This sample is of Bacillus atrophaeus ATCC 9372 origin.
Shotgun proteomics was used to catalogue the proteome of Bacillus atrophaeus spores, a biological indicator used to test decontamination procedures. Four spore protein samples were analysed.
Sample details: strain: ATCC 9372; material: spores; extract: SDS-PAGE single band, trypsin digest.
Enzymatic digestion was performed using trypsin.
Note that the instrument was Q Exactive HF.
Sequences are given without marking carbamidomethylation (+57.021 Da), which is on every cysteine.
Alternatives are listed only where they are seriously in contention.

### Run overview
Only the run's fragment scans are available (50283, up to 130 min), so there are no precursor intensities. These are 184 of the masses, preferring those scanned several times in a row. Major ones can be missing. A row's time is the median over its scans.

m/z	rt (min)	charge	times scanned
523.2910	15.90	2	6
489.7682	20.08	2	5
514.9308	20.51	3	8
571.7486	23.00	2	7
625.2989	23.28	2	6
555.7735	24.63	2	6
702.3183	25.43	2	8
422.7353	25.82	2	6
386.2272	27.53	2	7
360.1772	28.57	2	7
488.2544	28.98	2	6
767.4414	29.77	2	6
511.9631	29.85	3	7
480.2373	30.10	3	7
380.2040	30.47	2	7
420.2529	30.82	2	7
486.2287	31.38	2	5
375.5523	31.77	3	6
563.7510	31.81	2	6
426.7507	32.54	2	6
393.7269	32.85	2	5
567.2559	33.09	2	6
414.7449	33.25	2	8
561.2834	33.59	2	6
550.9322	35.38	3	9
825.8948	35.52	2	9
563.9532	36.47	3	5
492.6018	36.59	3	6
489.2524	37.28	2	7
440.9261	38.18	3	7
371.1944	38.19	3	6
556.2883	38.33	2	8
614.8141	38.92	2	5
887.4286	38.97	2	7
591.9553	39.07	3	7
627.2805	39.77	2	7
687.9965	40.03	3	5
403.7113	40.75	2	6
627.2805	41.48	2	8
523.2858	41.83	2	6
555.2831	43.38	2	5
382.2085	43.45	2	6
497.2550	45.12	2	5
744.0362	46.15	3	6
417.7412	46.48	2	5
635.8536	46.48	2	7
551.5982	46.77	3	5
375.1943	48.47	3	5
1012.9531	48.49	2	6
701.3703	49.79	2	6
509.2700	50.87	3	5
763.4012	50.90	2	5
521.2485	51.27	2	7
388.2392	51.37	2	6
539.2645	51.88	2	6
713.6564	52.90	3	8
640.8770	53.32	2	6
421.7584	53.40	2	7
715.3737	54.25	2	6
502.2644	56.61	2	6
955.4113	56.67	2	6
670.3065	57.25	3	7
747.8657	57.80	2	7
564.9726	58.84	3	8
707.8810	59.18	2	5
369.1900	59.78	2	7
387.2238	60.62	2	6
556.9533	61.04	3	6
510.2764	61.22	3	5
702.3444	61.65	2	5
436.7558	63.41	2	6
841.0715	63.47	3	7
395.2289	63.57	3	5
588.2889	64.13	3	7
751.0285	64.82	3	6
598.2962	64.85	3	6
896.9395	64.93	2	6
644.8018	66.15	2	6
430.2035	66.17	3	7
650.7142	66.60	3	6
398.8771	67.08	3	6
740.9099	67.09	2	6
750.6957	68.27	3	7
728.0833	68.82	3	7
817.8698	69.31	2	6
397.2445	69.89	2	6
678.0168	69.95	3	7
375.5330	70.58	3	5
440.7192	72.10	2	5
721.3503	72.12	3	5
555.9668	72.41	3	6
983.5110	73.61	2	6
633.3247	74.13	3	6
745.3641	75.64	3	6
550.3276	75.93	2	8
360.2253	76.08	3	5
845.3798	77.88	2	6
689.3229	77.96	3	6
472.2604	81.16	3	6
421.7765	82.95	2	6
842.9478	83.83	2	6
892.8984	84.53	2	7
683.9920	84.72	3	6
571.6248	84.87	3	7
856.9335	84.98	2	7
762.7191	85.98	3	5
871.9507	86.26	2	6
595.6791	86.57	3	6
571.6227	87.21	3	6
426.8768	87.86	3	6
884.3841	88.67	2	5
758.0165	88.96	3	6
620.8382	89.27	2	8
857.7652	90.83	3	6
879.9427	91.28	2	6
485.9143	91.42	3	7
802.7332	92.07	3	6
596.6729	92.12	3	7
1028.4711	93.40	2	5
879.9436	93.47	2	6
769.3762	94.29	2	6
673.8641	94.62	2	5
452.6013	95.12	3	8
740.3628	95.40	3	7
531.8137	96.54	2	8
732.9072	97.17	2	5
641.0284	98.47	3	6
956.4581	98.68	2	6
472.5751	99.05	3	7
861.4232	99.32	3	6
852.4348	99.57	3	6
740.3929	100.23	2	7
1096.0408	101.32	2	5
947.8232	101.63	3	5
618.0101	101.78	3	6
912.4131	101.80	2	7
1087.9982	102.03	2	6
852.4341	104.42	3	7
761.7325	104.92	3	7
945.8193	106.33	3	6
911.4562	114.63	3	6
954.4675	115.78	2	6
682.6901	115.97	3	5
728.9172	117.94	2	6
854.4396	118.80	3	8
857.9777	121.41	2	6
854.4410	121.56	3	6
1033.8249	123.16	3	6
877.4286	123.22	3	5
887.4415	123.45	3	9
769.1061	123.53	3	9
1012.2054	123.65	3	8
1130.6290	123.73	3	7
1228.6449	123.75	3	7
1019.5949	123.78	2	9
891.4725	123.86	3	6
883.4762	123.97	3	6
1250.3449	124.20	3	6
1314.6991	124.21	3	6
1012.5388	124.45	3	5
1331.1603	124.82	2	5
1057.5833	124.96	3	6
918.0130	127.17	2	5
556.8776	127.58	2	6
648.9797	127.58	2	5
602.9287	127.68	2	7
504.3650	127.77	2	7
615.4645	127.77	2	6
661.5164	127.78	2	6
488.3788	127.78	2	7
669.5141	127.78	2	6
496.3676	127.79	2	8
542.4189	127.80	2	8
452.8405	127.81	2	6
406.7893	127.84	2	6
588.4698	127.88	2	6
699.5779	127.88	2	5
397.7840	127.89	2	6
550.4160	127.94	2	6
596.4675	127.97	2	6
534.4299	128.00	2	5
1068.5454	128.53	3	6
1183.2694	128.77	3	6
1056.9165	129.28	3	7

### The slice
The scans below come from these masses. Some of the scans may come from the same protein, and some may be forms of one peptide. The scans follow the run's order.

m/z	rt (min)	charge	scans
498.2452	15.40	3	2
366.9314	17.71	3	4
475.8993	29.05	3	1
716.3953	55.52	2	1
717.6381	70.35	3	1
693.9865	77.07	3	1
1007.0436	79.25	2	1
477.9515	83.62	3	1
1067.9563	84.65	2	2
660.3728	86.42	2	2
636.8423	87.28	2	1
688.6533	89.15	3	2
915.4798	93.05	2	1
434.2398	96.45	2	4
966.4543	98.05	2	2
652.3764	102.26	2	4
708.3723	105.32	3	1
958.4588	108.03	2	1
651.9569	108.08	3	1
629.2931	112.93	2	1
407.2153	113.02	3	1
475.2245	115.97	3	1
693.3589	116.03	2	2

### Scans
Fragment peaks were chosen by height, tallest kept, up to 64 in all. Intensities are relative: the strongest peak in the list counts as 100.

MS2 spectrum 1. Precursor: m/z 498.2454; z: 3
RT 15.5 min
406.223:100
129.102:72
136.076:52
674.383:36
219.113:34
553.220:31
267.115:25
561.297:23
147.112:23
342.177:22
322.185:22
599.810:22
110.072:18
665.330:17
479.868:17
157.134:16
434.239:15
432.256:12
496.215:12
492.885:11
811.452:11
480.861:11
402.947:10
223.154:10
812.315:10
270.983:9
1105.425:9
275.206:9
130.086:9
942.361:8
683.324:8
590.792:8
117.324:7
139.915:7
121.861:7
Rank 1: YMSRHDEADIKK
Conf.: 0.90
Fragment assignments: 110.072 = imm(H); 129.102 = y1-H2O; 130.086 = y1-NH3; 136.076 = imm(Y); 147.112 = y1; 267.115 = a2; 275.206 = y2; 553.220 = b9++; 599.810 = y10++; 665.330 = y11++; 1105.425 = b9
Probably mixed in: AIHIEERK/2 at m/z 498.29, with 322.185 = b3; 432.256 = y3; 561.297 = y4; 674.383 = y5

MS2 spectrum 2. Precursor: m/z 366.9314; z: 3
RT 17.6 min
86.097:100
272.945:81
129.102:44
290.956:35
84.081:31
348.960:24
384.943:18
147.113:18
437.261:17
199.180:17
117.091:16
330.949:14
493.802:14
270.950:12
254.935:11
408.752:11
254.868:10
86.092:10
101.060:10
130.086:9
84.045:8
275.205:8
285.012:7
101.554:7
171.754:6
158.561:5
Rank 1: unidentified

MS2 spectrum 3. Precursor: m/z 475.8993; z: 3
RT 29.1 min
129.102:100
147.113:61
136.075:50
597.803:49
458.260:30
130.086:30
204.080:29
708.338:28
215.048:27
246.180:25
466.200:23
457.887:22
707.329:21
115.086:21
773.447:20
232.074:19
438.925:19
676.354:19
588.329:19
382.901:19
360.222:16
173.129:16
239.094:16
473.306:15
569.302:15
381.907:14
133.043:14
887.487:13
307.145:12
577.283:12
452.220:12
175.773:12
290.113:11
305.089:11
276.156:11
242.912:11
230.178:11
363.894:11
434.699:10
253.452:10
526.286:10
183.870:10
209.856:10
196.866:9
Rank 1: ACGSYNGKDINVK
Conf.: 0.99
Fragment assignments: 129.102 = y1-H2O; 130.086 = y1-NH3; 133.043 = imm(C(cam)); 136.075 = imm(Y); 147.113 = y1; 204.080 = a2; 232.074 = b2; 246.180 = y2; 305.089 = CGS internal; 360.222 = y3; 452.220 = y12+++; 473.306 = y4; 569.302 = y10++; 588.329 = y5; 597.803 = y11++; 773.447 = y7; 887.487 = y8

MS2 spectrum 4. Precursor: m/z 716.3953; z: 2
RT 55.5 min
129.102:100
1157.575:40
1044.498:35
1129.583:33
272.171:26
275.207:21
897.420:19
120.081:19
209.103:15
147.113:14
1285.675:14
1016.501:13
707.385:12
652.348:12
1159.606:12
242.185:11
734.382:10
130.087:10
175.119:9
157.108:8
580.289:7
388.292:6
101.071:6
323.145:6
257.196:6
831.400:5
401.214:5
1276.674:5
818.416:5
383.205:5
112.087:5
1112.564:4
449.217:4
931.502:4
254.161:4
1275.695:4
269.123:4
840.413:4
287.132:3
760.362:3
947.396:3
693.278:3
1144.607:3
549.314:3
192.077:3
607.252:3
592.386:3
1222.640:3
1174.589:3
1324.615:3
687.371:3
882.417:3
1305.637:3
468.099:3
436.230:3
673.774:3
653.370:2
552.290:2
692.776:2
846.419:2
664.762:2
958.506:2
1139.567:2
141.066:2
Rank 1: RPYYPYGFLKK
Conf.: 0.99
Fragment assignments: 112.087 = imm(R-NH3); 120.081 = imm(F); 129.102 = y1-H2O; 130.087 = y1-NH3; 147.113 = y1; 254.161 = b2; 257.196 = y2-H2O; 275.207 = y2; 388.292 = y3; 449.217 = b7++; 552.290 = a4; 580.289 = b4; 592.386 = y5; 707.385 = prec-H2O++; 840.413 = b6; 897.420 = b7; 1016.501 = a8; 1044.498 = b8; 1129.583 = a9; 1139.567 = b9-H2O; 1157.575 = b9; 1275.695 = y10; 1285.675 = b10
Probably mixed in: AHNILM[+15.9949]PTFSQR/2 at m/z 715.87, with 175.119 = y1; 209.103 = b2; 323.145 = b3; 436.230 = b4; 549.314 = b5; 882.417 = y7

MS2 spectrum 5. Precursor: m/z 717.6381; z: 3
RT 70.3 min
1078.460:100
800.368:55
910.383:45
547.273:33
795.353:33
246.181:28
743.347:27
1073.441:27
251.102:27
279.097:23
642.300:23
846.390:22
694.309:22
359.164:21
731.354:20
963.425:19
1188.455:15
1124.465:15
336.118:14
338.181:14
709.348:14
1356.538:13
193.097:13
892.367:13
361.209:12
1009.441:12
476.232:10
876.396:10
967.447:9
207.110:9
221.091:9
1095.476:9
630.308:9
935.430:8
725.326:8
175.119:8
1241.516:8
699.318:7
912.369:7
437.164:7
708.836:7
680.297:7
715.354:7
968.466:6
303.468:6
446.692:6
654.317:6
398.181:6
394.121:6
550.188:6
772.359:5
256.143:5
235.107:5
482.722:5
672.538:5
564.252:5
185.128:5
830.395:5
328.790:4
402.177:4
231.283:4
Rank 1: SDRPWTGYDYDTM[+15.9949]ADDVK
Conf.: 0.99
Fragment assignments: 193.097 = GY-CO internal; 221.091 = GY internal; 246.181 = y2; 251.102 = YD-CO internal; 279.097 = YD internal; 336.118 = GYD internal; 359.164 = b3; 361.209 = y3; 394.121 = DYD internal; 398.181 = y7++; 437.164 = TGYD internal; 446.692 = y8-H2O++; 476.232 = y4; 547.273 = y5; 630.308 = y6-CH4SO; 642.300 = b5; 694.309 = y6; 715.354 = a6; 725.326 = b6-H2O; 731.354 = y7-CH4SO; 743.347 = b6; 795.353 = y7; 800.368 = b7; 892.367 = y8-H2O; 910.383 = y8; 935.430 = a8; 963.425 = b8; 1009.441 = y9-CH4SO; 1073.441 = y9; 1078.460 = b9; 1188.455 = y10; 1241.516 = b10; 1356.538 = b11

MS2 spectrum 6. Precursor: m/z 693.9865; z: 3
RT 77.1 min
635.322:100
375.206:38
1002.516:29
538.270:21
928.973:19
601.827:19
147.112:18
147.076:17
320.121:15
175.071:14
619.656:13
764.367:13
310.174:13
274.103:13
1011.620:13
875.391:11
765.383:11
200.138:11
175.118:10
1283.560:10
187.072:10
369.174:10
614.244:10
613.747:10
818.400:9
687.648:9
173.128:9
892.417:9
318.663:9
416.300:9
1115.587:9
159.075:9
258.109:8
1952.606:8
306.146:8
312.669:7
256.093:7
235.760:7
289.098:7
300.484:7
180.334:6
Rank 1: SSYAM[+15.9949]KIDFEQEPPMYK
Conf.: 0.99
Fragment assignments: 147.076 = a2; 147.112 = y1; 175.071 = b2; 258.109 = EQ internal; 310.174 = y2; 320.121 = b3-H2O; 538.270 = y4; 635.322 = y5; 764.367 = y6; 875.391 = y7-NH3; 892.417 = y7; 1283.560 = y10

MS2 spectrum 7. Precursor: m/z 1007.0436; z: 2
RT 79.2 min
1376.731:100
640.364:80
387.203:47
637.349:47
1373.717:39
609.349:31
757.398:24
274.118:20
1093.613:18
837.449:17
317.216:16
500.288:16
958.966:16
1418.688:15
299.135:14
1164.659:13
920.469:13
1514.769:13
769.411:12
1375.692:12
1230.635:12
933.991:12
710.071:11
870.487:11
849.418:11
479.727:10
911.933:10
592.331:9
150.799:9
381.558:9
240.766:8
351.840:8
Rank 1: SWLLHPDAPKVEPPEAVK
Conf.: 0.99
Fragment assignments: 274.118 = b2; 317.216 = y3; 387.203 = b3; 500.288 = b4; 609.349 = a5; 637.349 = b5; 640.364 = y6; 757.398 = y14++; 769.411 = y7; 849.418 = b7; 870.487 = y16++; 920.469 = b8; 933.991 = b17++; 1093.613 = y10; 1164.659 = y11; 1373.717 = b12; 1376.731 = y13

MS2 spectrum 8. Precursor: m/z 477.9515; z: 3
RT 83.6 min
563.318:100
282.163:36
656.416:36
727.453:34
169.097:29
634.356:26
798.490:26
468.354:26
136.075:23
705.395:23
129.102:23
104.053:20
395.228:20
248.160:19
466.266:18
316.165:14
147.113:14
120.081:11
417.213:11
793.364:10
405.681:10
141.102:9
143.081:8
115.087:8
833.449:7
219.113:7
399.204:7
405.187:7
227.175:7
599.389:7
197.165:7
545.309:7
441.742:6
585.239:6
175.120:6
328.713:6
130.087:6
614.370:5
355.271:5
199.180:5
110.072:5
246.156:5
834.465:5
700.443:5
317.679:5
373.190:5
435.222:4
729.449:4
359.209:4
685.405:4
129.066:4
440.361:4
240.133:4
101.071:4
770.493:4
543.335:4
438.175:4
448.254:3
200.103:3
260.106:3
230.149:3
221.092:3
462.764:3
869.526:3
Rank 1: KLILMGAAAPAFTK
Conf.: 0.99
Fragment assignments: 101.071 = GA-CO internal; 104.053 = imm(M); 115.087 = AA-CO internal; 120.081 = imm(F); 129.066 = GA internal; 129.102 = y1-H2O; 130.087 = y1-NH3; 141.102 = AP-CO internal; 143.081 = AA internal; 147.113 = y1; 169.097 = AP internal; 199.180 = LI-CO internal; 200.103 = GAA internal; 219.113 = AF internal; 227.175 = LI internal; 230.149 = y2-H2O; 240.133 = AAP internal; 248.160 = y2; 260.106 = MGA internal; 282.163 = y5++; 316.165 = PAF internal; 317.679 = y6++; 328.713 = b6++; 355.271 = b3; 373.190 = LMGA internal; 395.228 = y3; 417.213 = PAFT internal; 440.361 = a4; 448.254 = y4-H2O; 466.266 = y4; 468.354 = b4; 545.309 = y5-H2O; 563.318 = y5; 599.389 = b5; 634.356 = y6; 656.416 = b6; 705.395 = y7; 727.453 = b7; 770.493 = a8; 798.490 = b8; 833.449 = y9; 869.526 = b9

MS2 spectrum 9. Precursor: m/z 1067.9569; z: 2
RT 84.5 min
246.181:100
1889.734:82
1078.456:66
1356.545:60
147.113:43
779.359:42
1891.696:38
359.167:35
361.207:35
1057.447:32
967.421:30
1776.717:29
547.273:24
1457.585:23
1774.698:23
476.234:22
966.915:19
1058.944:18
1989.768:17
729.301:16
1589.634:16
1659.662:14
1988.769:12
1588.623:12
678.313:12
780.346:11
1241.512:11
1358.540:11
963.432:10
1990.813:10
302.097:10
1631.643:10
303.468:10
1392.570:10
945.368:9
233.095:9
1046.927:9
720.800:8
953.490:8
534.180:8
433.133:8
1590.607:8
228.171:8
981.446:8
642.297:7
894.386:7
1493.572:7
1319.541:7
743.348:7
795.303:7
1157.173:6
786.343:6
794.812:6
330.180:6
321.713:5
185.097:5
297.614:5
Relative to scan 5, the neutral mass is about 15.99 Da lighter. The peaks in common include that scan's b8, b9, b10, b11, y2, y3, y4 and y5. Moved by the same mass: that scan's y6 to 678.313, y7 to 779.359, y8 to 894.386, y9 to 1057.447.
Rank 1: SDRPWTGYDYDTMADDVK
Conf.: 0.99
Fragment assignments: 147.113 = y1; 228.171 = y2-H2O; 233.095 = TM internal; 246.181 = y2; 302.097 = ADD internal; 359.167 = b3; 361.207 = y3; 476.234 = y4; 547.273 = y5; 642.297 = b5; 678.313 = y6; 729.301 = b12++; 743.348 = b6; 779.359 = y7; 794.812 = b13++; 894.386 = y8; 945.368 = b16++; 963.432 = b8; 966.915 = y16++; 967.421 = y16++ M+1; 1057.447 = y9; 1058.944 = prec-H2O++; 1078.456 = b9; 1241.512 = b10; 1356.545 = b11; 1392.570 = y12; 1457.585 = b12; 1588.623 = b13; 1589.634 = b13 M+1; 1659.662 = b14; 1774.698 = b15; 1776.717 = y15; 1889.734 = b16; 1988.769 = b17; 1989.768 = b17 M+1

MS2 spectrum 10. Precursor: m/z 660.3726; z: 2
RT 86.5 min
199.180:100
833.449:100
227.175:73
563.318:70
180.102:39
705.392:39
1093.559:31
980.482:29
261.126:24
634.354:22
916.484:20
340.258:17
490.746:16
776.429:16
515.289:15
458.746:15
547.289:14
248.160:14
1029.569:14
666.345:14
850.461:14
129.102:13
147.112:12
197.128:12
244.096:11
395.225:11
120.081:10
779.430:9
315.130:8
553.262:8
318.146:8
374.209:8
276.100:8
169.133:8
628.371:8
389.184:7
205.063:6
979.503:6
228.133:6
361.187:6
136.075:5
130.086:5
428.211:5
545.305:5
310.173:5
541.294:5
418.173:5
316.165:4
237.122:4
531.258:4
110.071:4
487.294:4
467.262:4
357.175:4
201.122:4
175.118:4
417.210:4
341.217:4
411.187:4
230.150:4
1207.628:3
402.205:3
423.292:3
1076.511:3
Relative to scan 8, the neutral mass is about 112.10 Da lighter. Shared peaks include that scan's y1, y2, y3, y5, y6, y7 and y9. Shifted by that mass: that scan's b5 to 487.294 (b4 here).
Rank 1: LILM[+15.9949]GAAAPAFTK
Conf.: 0.99
Fragment assignments: 120.081 = imm(F); 129.102 = y1-H2O; 130.086 = y1-NH3; 147.112 = y1; 199.180 = a2; 205.063 = M[+15.9949]G internal; 227.175 = b2; 230.150 = y2-H2O; 248.160 = y2; 261.126 = LM[+15.9949] internal; 276.100 = M[+15.9949]GA internal; 316.165 = PAF internal; 318.146 = LM[+15.9949]G internal; 340.258 = b3; 374.209 = ILM[+15.9949] internal; 389.184 = LM[+15.9949]GA internal; 395.225 = y3; 417.210 = PAFT internal; 423.292 = b4-CH4SO; 458.746 = y10-CH4SO++; 487.294 = b4; 490.746 = y10++; 515.289 = y11-CH4SO++; 545.305 = y5-H2O; 547.289 = y11++; 563.318 = y5; 628.371 = prec-CH4SO++; 634.354 = y6; 705.392 = y7; 776.429 = y8; 833.449 = y9; 916.484 = y10-CH4SO; 980.482 = y10; 1029.569 = y11-CH4SO; 1093.559 = y11

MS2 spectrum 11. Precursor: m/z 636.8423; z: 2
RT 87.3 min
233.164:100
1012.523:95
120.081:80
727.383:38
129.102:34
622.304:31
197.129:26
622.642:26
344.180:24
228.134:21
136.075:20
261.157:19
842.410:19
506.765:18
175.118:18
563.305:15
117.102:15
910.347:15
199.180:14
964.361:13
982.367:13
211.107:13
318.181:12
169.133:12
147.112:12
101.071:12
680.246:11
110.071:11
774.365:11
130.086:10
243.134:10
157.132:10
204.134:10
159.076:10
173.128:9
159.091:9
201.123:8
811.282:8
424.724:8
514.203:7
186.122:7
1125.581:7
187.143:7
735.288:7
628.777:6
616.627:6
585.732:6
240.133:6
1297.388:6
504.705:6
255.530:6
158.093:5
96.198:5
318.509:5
Rank 1: FIGIDFRGYGK
Conf.: 0.99
Fragment assignments: 120.081 = imm(F); 129.102 = y1-H2O; 130.086 = y1-NH3; 136.075 = imm(Y); 147.112 = y1; 186.122 = y2-H2O; 204.134 = y2; 233.164 = a2; 261.157 = b2; 318.181 = b3; 506.765 = y9++; 563.305 = y10++; 727.383 = y6; 842.410 = y7; 1012.523 = y9

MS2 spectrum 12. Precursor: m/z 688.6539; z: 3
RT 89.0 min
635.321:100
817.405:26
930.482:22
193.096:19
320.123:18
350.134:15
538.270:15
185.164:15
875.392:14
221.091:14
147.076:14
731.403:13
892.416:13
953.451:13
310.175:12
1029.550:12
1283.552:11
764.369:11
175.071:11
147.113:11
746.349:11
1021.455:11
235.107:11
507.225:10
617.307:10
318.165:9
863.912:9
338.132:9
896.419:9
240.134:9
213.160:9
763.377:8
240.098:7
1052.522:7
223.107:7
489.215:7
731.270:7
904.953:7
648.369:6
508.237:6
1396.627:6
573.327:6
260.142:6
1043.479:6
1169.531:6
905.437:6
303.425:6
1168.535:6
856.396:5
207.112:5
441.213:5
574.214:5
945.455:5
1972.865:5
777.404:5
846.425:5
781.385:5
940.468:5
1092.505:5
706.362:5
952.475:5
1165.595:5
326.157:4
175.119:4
Relative to scan 6, this peptide measures about 16.00 Da lighter. Recurring here: that scan's b2, y1, y2, y4, y5, y6, y7 and y10.
Rank 1: SSYAMKIDFEQEPPMYK
Conf.: 0.99
Fragment assignments: 147.076 = a2; 147.113 = y1; 175.071 = b2; 207.112 = YA-CO internal; 235.107 = YA internal; 260.142 = MK internal; 310.175 = y2; 318.165 = y5++; 320.123 = b3-H2O; 338.132 = b3; 441.213 = y3; 489.215 = PPMY internal; 538.270 = y4; 635.321 = y5; 746.349 = y6-H2O; 763.377 = b7-H2O; 764.369 = y6; 781.385 = b7; 863.912 = y14++; 875.392 = y7-NH3; 892.416 = y7; 896.419 = b8; 945.455 = y15++; 1021.455 = y8; 1043.479 = b9; 1168.535 = y9; 1169.531 = y9 M+1; 1283.552 = y10; 1396.627 = y11

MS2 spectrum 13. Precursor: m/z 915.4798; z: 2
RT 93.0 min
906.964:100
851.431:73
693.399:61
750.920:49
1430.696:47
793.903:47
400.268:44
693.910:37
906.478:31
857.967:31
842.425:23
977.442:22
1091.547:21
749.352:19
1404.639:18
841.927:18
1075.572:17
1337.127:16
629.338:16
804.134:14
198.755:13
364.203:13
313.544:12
Rank 1: DVDDLIVQFRNDRPK
Conf.: 0.99
Fragment assignments: 400.268 = y3; 629.338 = y5; 693.399 = y11++; 750.920 = y12++; 793.903 = b13++; 842.425 = b14++; 857.967 = y14++; 906.478 = prec-H2O++; 906.964 = prec-NH3++; 1430.696 = b12

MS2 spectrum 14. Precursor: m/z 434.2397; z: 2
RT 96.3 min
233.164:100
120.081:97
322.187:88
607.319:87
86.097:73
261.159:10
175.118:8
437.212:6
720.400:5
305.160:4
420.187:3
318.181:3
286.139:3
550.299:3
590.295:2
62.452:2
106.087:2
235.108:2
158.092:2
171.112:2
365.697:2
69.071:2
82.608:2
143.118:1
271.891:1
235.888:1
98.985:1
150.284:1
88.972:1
Compared with scan 11, the neutral mass is about 405.21 Da lighter. Shared peaks include scan 11's b2 and b3. Moved by the same mass: scan 11's y6 to 322.187 (y2 here), y7 to 437.212 (y3 here), y9 to 607.319 (y5 here).
Rank 1: FIGIDFR
Conf.: 0.99
Fragment assignments: 86.097 = imm(L/I); 120.081 = imm(F); 143.118 = IG-CO internal; 158.092 = y1-NH3; 171.112 = IG internal; 175.118 = y1; 233.164 = a2; 261.159 = b2; 286.139 = GID internal; 305.160 = y2-NH3; 318.181 = b3; 322.187 = y2; 420.187 = y3-NH3; 437.212 = y3; 550.299 = y4; 590.295 = y5-NH3; 607.319 = y5; 720.400 = y6

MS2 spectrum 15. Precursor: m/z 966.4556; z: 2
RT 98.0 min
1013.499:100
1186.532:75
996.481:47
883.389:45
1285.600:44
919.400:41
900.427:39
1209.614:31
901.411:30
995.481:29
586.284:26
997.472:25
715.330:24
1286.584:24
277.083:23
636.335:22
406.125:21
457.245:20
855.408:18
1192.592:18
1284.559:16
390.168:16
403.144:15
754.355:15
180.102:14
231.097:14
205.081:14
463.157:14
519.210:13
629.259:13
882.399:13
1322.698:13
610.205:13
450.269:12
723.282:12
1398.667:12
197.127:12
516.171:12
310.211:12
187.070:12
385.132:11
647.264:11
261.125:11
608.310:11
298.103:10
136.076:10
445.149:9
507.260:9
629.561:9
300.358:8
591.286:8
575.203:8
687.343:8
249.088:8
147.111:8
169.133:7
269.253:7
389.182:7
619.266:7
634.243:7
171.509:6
Rank 1: QLQHTYEIPVLM[+15.9949]EEGE
Conf.: 0.90
Fragment assignments: 136.076 = imm(Y); 169.133 = PV-CO internal; 187.070 = y2-H2O; 197.127 = PV internal; 205.081 = y2; 249.088 = M[+15.9949]E-CO internal; 261.125 = LM[+15.9949] internal; 277.083 = M[+15.9949]E internal; 310.211 = IPV internal; 390.168 = LM[+15.9949]E internal; 406.125 = M[+15.9949]EE internal; 445.149 = y4-H2O; 457.245 = PVLM[+15.9949] internal; 463.157 = y4; 507.260 = b4; 519.210 = LM[+15.9949]EE internal; 586.284 = PVLM[+15.9949]E internal; 591.286 = b5-NH3; 608.310 = b5; 610.205 = y5; 715.330 = PVLM[+15.9949]EE internal; 723.282 = y6; 754.355 = b6-NH3; 855.408 = b14-H2O++; 882.399 = b7-H2O; 883.389 = b7-NH3; 900.427 = b7; 919.400 = y8; 995.481 = b8-H2O; 996.481 = b8-NH3; 1013.499 = b8; 1192.592 = b10-NH3; 1209.614 = b10; 1322.698 = b11

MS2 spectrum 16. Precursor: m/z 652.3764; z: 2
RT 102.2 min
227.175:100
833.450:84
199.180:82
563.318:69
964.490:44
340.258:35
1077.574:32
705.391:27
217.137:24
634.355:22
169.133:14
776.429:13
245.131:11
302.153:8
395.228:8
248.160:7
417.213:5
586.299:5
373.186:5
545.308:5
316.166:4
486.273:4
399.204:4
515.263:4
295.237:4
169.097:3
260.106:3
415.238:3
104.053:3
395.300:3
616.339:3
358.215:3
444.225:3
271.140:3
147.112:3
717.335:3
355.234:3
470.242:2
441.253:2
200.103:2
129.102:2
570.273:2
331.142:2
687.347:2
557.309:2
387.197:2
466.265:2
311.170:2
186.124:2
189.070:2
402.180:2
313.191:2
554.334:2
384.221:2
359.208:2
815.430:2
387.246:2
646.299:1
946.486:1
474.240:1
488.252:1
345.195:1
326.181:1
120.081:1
Compared with scan 10, this peptide measures about 15.99 Da lighter. Shared peaks include that scan's y1, y2, y3, y5, y6, y7, y8 and y9. Moved by the same mass: scan 10's y10 to 964.490, y11 to 1077.574.
Rank 1: LILMGAAAPAFTK
Conf.: 0.99
Fragment assignments: 104.053 = imm(M); 120.081 = imm(F); 129.102 = y1-H2O; 147.112 = y1; 169.097 = AP internal; 189.070 = MG internal; 199.180 = a2; 200.103 = GAA internal; 217.137 = LM-CO internal; 227.175 = b2; 245.131 = LM internal; 248.160 = y2; 260.106 = MGA internal; 271.140 = GAAA internal; 302.153 = LMG internal; 311.170 = AAAP internal; 316.166 = PAF internal; 331.142 = MGAA internal; 340.258 = b3; 358.215 = ILM internal; 395.228 = y3; 415.238 = ILMG internal; 417.213 = PAFT internal; 466.265 = y4; 474.240 = y10-NH3++; 545.308 = y5-H2O; 563.318 = y5; 616.339 = y6-H2O; 634.355 = y6; 705.391 = y7; 776.429 = y8; 833.450 = y9; 946.486 = y10-H2O; 964.490 = y10; 1077.574 = y11

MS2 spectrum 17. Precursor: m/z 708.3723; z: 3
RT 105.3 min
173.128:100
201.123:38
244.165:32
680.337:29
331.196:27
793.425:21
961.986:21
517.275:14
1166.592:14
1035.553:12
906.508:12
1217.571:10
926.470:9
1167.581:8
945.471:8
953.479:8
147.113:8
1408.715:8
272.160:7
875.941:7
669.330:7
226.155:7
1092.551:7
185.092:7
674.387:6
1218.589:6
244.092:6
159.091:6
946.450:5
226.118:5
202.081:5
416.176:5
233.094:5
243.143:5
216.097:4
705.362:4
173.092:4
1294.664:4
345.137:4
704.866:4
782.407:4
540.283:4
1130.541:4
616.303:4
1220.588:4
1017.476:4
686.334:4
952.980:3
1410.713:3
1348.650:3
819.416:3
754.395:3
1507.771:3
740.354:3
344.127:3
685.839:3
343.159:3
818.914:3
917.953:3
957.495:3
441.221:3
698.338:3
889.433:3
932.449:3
Rank 1: SLATNEVNKMEILYWSPK
Conf.: 0.90
Fragment assignments: 147.113 = y1; 159.091 = imm(W); 173.092 = AT internal; 173.128 = a2; 185.092 = SP internal; 201.123 = b2; 216.097 = TN internal; 226.155 = y2-H2O; 243.143 = NK internal; 244.092 = NE internal; 244.165 = y2; 272.160 = b3; 331.196 = y3; 343.159 = NEV internal; 345.137 = TNE internal; 416.176 = ATNE internal; 517.275 = y4; 616.303 = b6; 680.337 = y5; 698.338 = b7-NH3; 704.866 = y11++; 705.362 = y11++ M+1; 754.395 = y12++; 793.425 = y6; 818.914 = y13++; 819.416 = y13++ M+1; 875.941 = y14++; 906.508 = y7; 917.953 = y15-NH3++; 926.470 = y15++; 952.980 = y16-H2O++; 953.479 = y16-NH3++; 957.495 = b9; 961.986 = y16++; 1035.553 = y8; 1166.592 = y9; 1217.571 = b11; 1294.664 = y10; 1408.715 = y11; 1507.771 = y12

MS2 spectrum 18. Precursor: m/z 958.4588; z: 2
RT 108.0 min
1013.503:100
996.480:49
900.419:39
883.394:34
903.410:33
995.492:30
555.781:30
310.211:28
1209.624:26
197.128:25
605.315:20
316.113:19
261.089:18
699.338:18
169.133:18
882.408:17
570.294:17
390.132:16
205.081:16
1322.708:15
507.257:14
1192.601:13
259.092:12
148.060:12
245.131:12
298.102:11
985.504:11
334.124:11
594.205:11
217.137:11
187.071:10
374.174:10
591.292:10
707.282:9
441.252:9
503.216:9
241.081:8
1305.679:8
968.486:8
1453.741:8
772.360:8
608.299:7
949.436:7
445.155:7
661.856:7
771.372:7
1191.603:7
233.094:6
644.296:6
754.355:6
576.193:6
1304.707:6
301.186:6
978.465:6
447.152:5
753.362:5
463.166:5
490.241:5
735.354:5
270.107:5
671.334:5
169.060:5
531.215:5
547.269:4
Relative to scan 15, the neutral mass is about 15.99 Da lighter. The peaks in common include scan 15's b7, b8, b10, b11, y2 and y4. Shifted by that mass: scan 15's y5 to 594.205, y8 to 903.410.
Rank 1: QLQHTYEIPVLMEEGE
Conf.: 0.99
Fragment assignments: 148.060 = y1; 169.133 = PV-CO internal; 187.071 = y2-H2O; 197.128 = PV internal; 205.081 = y2; 217.137 = LM-CO internal; 233.094 = ME-CO internal; 241.081 = EE-H2O internal; 245.131 = LM internal; 259.092 = EE internal; 261.089 = ME internal; 310.211 = IPV internal; 316.113 = y3-H2O; 334.124 = y3; 374.174 = LME internal; 390.132 = MEE internal; 441.252 = PVLM internal; 445.155 = y4-H2O; 447.152 = MEEG internal; 463.166 = y4; 490.241 = b4-NH3; 503.216 = LMEE internal; 507.257 = b8++; 531.215 = HTYE internal; 547.269 = b9-NH3++; 555.781 = b9++; 570.294 = PVLME internal; 576.193 = y5-H2O; 591.292 = b5-NH3; 594.205 = y5; 605.315 = b10++; 661.856 = b11++; 699.338 = PVLMEE internal; 753.362 = b6-H2O; 754.355 = b6-NH3; 771.372 = b6; 882.408 = b7-H2O; 883.394 = b7-NH3; 900.419 = b7; 903.410 = y8; 985.504 = a8; 995.492 = b8-H2O; 996.480 = b8-NH3; 1013.503 = b8; 1191.603 = b10-H2O; 1192.601 = b10-NH3; 1209.624 = b10; 1304.707 = b11-H2O; 1305.679 = b11-NH3; 1322.708 = b11; 1453.741 = b12

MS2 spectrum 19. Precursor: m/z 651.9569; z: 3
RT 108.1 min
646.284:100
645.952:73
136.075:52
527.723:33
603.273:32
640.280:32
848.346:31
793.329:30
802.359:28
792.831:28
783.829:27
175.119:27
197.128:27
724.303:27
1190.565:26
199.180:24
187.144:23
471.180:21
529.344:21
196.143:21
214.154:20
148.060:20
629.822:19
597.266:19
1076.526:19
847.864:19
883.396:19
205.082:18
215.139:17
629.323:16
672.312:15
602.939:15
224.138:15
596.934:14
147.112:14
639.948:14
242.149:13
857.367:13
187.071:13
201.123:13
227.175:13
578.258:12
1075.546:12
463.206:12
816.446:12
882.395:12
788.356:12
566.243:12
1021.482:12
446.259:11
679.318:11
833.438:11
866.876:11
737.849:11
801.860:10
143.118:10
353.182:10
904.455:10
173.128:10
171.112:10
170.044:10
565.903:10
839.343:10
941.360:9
Rank 1: QLQHTYEIPVLMEEGE, carrying a calcium ion in place of two protons (+37.947 Da) at an undetermined site
Conf.: 0.40
Other candidates: another sequence or form 0.60
Fragment assignments: 136.075 = imm(Y); 148.060 = y1; 187.071 = y2-H2O; 197.128 = PV internal; 205.082 = y2; 214.154 = a2; 224.138 = b2-H2O; 242.149 = b2; 353.182 = b3-NH3; 645.952 = prec-H2O+++; 646.284 = prec-NH3+++; 783.829 = y13-H2O++; 792.831 = y13++; 793.329 = y13++ M+1; 801.860 = b13-H2O++; 802.359 = b13-NH3++; 848.346 = y14-NH3++; 866.876 = b14-NH3++; 883.396 = b7-NH3; 941.360 = y8

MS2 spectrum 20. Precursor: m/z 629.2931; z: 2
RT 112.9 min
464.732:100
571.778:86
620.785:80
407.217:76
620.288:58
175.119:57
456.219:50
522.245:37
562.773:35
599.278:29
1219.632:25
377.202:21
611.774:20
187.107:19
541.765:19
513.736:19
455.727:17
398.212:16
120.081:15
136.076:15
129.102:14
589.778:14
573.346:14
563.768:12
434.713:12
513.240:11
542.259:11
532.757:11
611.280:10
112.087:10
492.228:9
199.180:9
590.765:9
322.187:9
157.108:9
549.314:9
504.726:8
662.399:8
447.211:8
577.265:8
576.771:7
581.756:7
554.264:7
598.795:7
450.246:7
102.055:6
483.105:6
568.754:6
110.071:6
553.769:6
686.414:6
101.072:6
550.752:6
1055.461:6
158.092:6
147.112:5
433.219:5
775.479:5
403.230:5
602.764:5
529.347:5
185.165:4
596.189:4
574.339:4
Rank 1: DVDDLIVQFR plus a calcium ion in place of two protons (+37.947 Da), site not determined
Conf.: 0.90
Fragment assignments: 101.072 = imm(Q); 112.087 = imm(R-NH3); 120.081 = imm(F); 157.108 = y1-H2O; 158.092 = y1-NH3; 175.119 = y1; 187.107 = a2; 322.187 = y2; 433.219 = y3-NH3; 450.246 = y3; 483.105 = b4; 513.240 = y8-H2O++; 513.736 = y8-NH3++; 522.245 = y8++; 549.314 = y4; 562.773 = y9-H2O++; 571.778 = y9++; 596.189 = b5; 620.288 = prec-H2O++; 620.785 = prec-NH3++; 662.399 = y5; 775.479 = y6

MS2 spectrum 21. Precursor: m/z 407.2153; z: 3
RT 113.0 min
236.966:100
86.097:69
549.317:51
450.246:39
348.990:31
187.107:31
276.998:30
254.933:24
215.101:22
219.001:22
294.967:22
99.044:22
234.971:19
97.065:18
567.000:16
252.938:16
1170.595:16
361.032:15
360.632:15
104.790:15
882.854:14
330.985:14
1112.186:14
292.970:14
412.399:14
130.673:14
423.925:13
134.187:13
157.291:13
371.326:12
Rank 1: DVDDLIVQFR
Conf.: 0.90
Fragment assignments: 86.097 = imm(L/I); 187.107 = a2; 215.101 = b2; 450.246 = y3; 549.317 = y4

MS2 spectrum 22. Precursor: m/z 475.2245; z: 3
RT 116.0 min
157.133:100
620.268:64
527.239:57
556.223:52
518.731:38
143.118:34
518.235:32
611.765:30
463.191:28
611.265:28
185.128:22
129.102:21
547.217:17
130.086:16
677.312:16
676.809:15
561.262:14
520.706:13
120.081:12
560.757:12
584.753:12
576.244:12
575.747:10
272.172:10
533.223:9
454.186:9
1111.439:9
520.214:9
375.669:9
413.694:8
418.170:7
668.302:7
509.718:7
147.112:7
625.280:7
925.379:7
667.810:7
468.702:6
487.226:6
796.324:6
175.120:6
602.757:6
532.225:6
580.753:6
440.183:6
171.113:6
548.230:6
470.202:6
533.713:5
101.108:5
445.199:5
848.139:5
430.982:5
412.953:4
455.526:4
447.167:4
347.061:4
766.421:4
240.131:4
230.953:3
Rank 1: ALADFGQLFFEK, carrying a calcium ion in place of two protons (+37.947 Da) at an undetermined site
Conf.: 0.40
Other candidates: another sequence or form 0.60
Fragment assignments: 101.108 = imm(K); 120.081 = imm(F); 129.102 = y1-H2O; 130.086 = y1-NH3; 147.112 = y1; 157.133 = a2; 185.128 = b2; 518.235 = y8-H2O++; 518.731 = y8-NH3++; 527.239 = y8++; 575.747 = y9-H2O++; 576.244 = y9-NH3++; 584.753 = y9++; 611.265 = y10-H2O++; 611.765 = y10-NH3++; 620.268 = y10++; 667.810 = y11-H2O++; 668.302 = y11-NH3++; 676.809 = y11++; 677.312 = y11++ M+1

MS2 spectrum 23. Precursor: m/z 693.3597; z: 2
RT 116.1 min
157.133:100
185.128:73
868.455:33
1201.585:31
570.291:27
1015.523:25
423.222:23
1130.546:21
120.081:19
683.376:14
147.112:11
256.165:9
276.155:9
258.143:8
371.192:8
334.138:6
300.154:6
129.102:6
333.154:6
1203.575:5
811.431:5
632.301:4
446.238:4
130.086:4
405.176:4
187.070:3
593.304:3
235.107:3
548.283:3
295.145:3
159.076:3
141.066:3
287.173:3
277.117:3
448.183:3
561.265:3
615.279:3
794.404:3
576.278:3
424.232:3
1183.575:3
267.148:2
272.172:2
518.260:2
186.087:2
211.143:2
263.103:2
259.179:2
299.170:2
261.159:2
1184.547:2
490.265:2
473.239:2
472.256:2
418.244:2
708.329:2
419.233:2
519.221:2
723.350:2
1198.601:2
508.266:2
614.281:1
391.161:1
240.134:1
Rank 1: ALADFGQLFFEK
Conf.: 0.99
Fragment assignments: 120.081 = imm(F); 129.102 = y1-H2O; 130.086 = y1-NH3; 147.112 = y1; 157.133 = a2; 159.076 = AD-CO internal; 185.128 = b2; 186.087 = GQ internal; 187.070 = AD internal; 235.107 = DF-CO internal; 256.165 = b3; 258.143 = y2-H2O; 261.159 = LF internal; 263.103 = DF internal; 267.148 = FF-CO internal; 276.155 = y2; 277.117 = FE internal; 295.145 = FF internal; 299.170 = GQL internal; 300.154 = LAD internal; 333.154 = FGQ internal; 334.138 = ADF internal; 371.192 = b4; 391.161 = ADFG internal; 423.222 = y3; 446.238 = FGQL internal; 448.183 = DFGQ internal; 490.265 = a5; 508.266 = y8++; 518.260 = b5; 570.291 = y4; 683.376 = y5; 794.404 = y6-NH3; 811.431 = y6; 868.455 = y7; 1015.523 = y8; 1130.546 = y9; 1183.575 = y10-H2O; 1201.585 = y10

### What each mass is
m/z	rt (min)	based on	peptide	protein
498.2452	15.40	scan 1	YMSRHDEADIKK	Hydrolase (A0ABN3Z6U3)
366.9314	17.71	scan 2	unknown	-
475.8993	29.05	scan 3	ACGSYNGKDINVK	rpmF
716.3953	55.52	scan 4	RPYYPYGFLKK	Hydrolase (A0ABN3Z6U3)
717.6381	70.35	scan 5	SDRPWTGYDYDTM[+15.9949]ADDVK	Hydrolase (A0ABN3Z6U3)
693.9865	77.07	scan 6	SSYAM[+15.9949]KIDFEQEPPMYK	Oligopeptide ABC transporter ATP-binding protein (A0ABM5LUV5)
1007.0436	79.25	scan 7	SWLLHPDAPKVEPPEAVK	Oligopeptide ABC transporter ATP-binding protein (A0ABM5LUV5)
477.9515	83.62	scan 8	KLILMGAAAPAFTK	Hydrolase (A0ABN3Z6U3)
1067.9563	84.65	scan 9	SDRPWTGYDYDTMADDVK	Hydrolase (A0ABN3Z6U3)
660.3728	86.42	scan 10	LILM[+15.9949]GAAAPAFTK	Hydrolase (A0ABN3Z6U3)
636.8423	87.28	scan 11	FIGIDFRGYGK	Hydrolase (A0ABN3Z6U3)
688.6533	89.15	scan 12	SSYAMKIDFEQEPPMYK	Oligopeptide ABC transporter ATP-binding protein (A0ABM5LUV5)
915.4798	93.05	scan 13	DVDDLIVQFRNDRPK	Hydrolase (A0ABN3Z6U3)
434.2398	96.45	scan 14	FIGIDFR	Hydrolase (A0ABN3Z6U3)
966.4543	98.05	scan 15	QLQHTYEIPVLM[+15.9949]EEGE	Oligopeptide ABC transporter ATP-binding protein (A0ABM5LUV5)
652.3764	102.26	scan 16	LILMGAAAPAFTK	Hydrolase (A0ABN3Z6U3)
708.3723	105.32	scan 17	SLATNEVNKMEILYWSPK	Thiol oxidation management factor putative acetyltransferase (A0ABN3Z6Q2)
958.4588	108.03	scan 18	QLQHTYEIPVLMEEGE	Oligopeptide ABC transporter ATP-binding protein (A0ABM5LUV5)
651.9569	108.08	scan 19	QLQHTYEIPVLMEEGE plus a calcium ion in place of two protons (+37.947 Da), site not determined (only a guess)	Oligopeptide ABC transporter ATP-binding protein (A0ABM5LUV5), if the peptide is right
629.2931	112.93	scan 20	DVDDLIVQFR with a calcium ion in place of two protons (+37.947 Da); the site is not settled	Hydrolase (A0ABN3Z6U3)
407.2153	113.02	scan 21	DVDDLIVQFR	Hydrolase (A0ABN3Z6U3)
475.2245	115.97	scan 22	ALADFGQLFFEK with a calcium ion in place of two protons (+37.947 Da); the site is not settled (only a guess)	Hydrolase (A0ABN3Z6U3), if the peptide is right
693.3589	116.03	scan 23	ALADFGQLFFEK	Hydrolase (A0ABN3Z6U3)

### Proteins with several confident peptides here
- Scans 1, 4, 5, 8, 9, 10, 11, 13, 14, 16, 20, 21 and 23: 10 peptides of Hydrolase (BATR1942_03085, A0ABN3Z6U3). These scans cover residues 51-79 and 105-167 of its 267 residues. Scan 22 may belong here too.
- Scans 6, 7, 12, 15 and 18: 3 peptides of Oligopeptide ABC transporter ATP-binding protein (BATR1942_03365, A0ABM5LUV5). These scans cover residues 293-309, 318-335 and 340-355 of its 355 residues. Scan 19 may belong here too.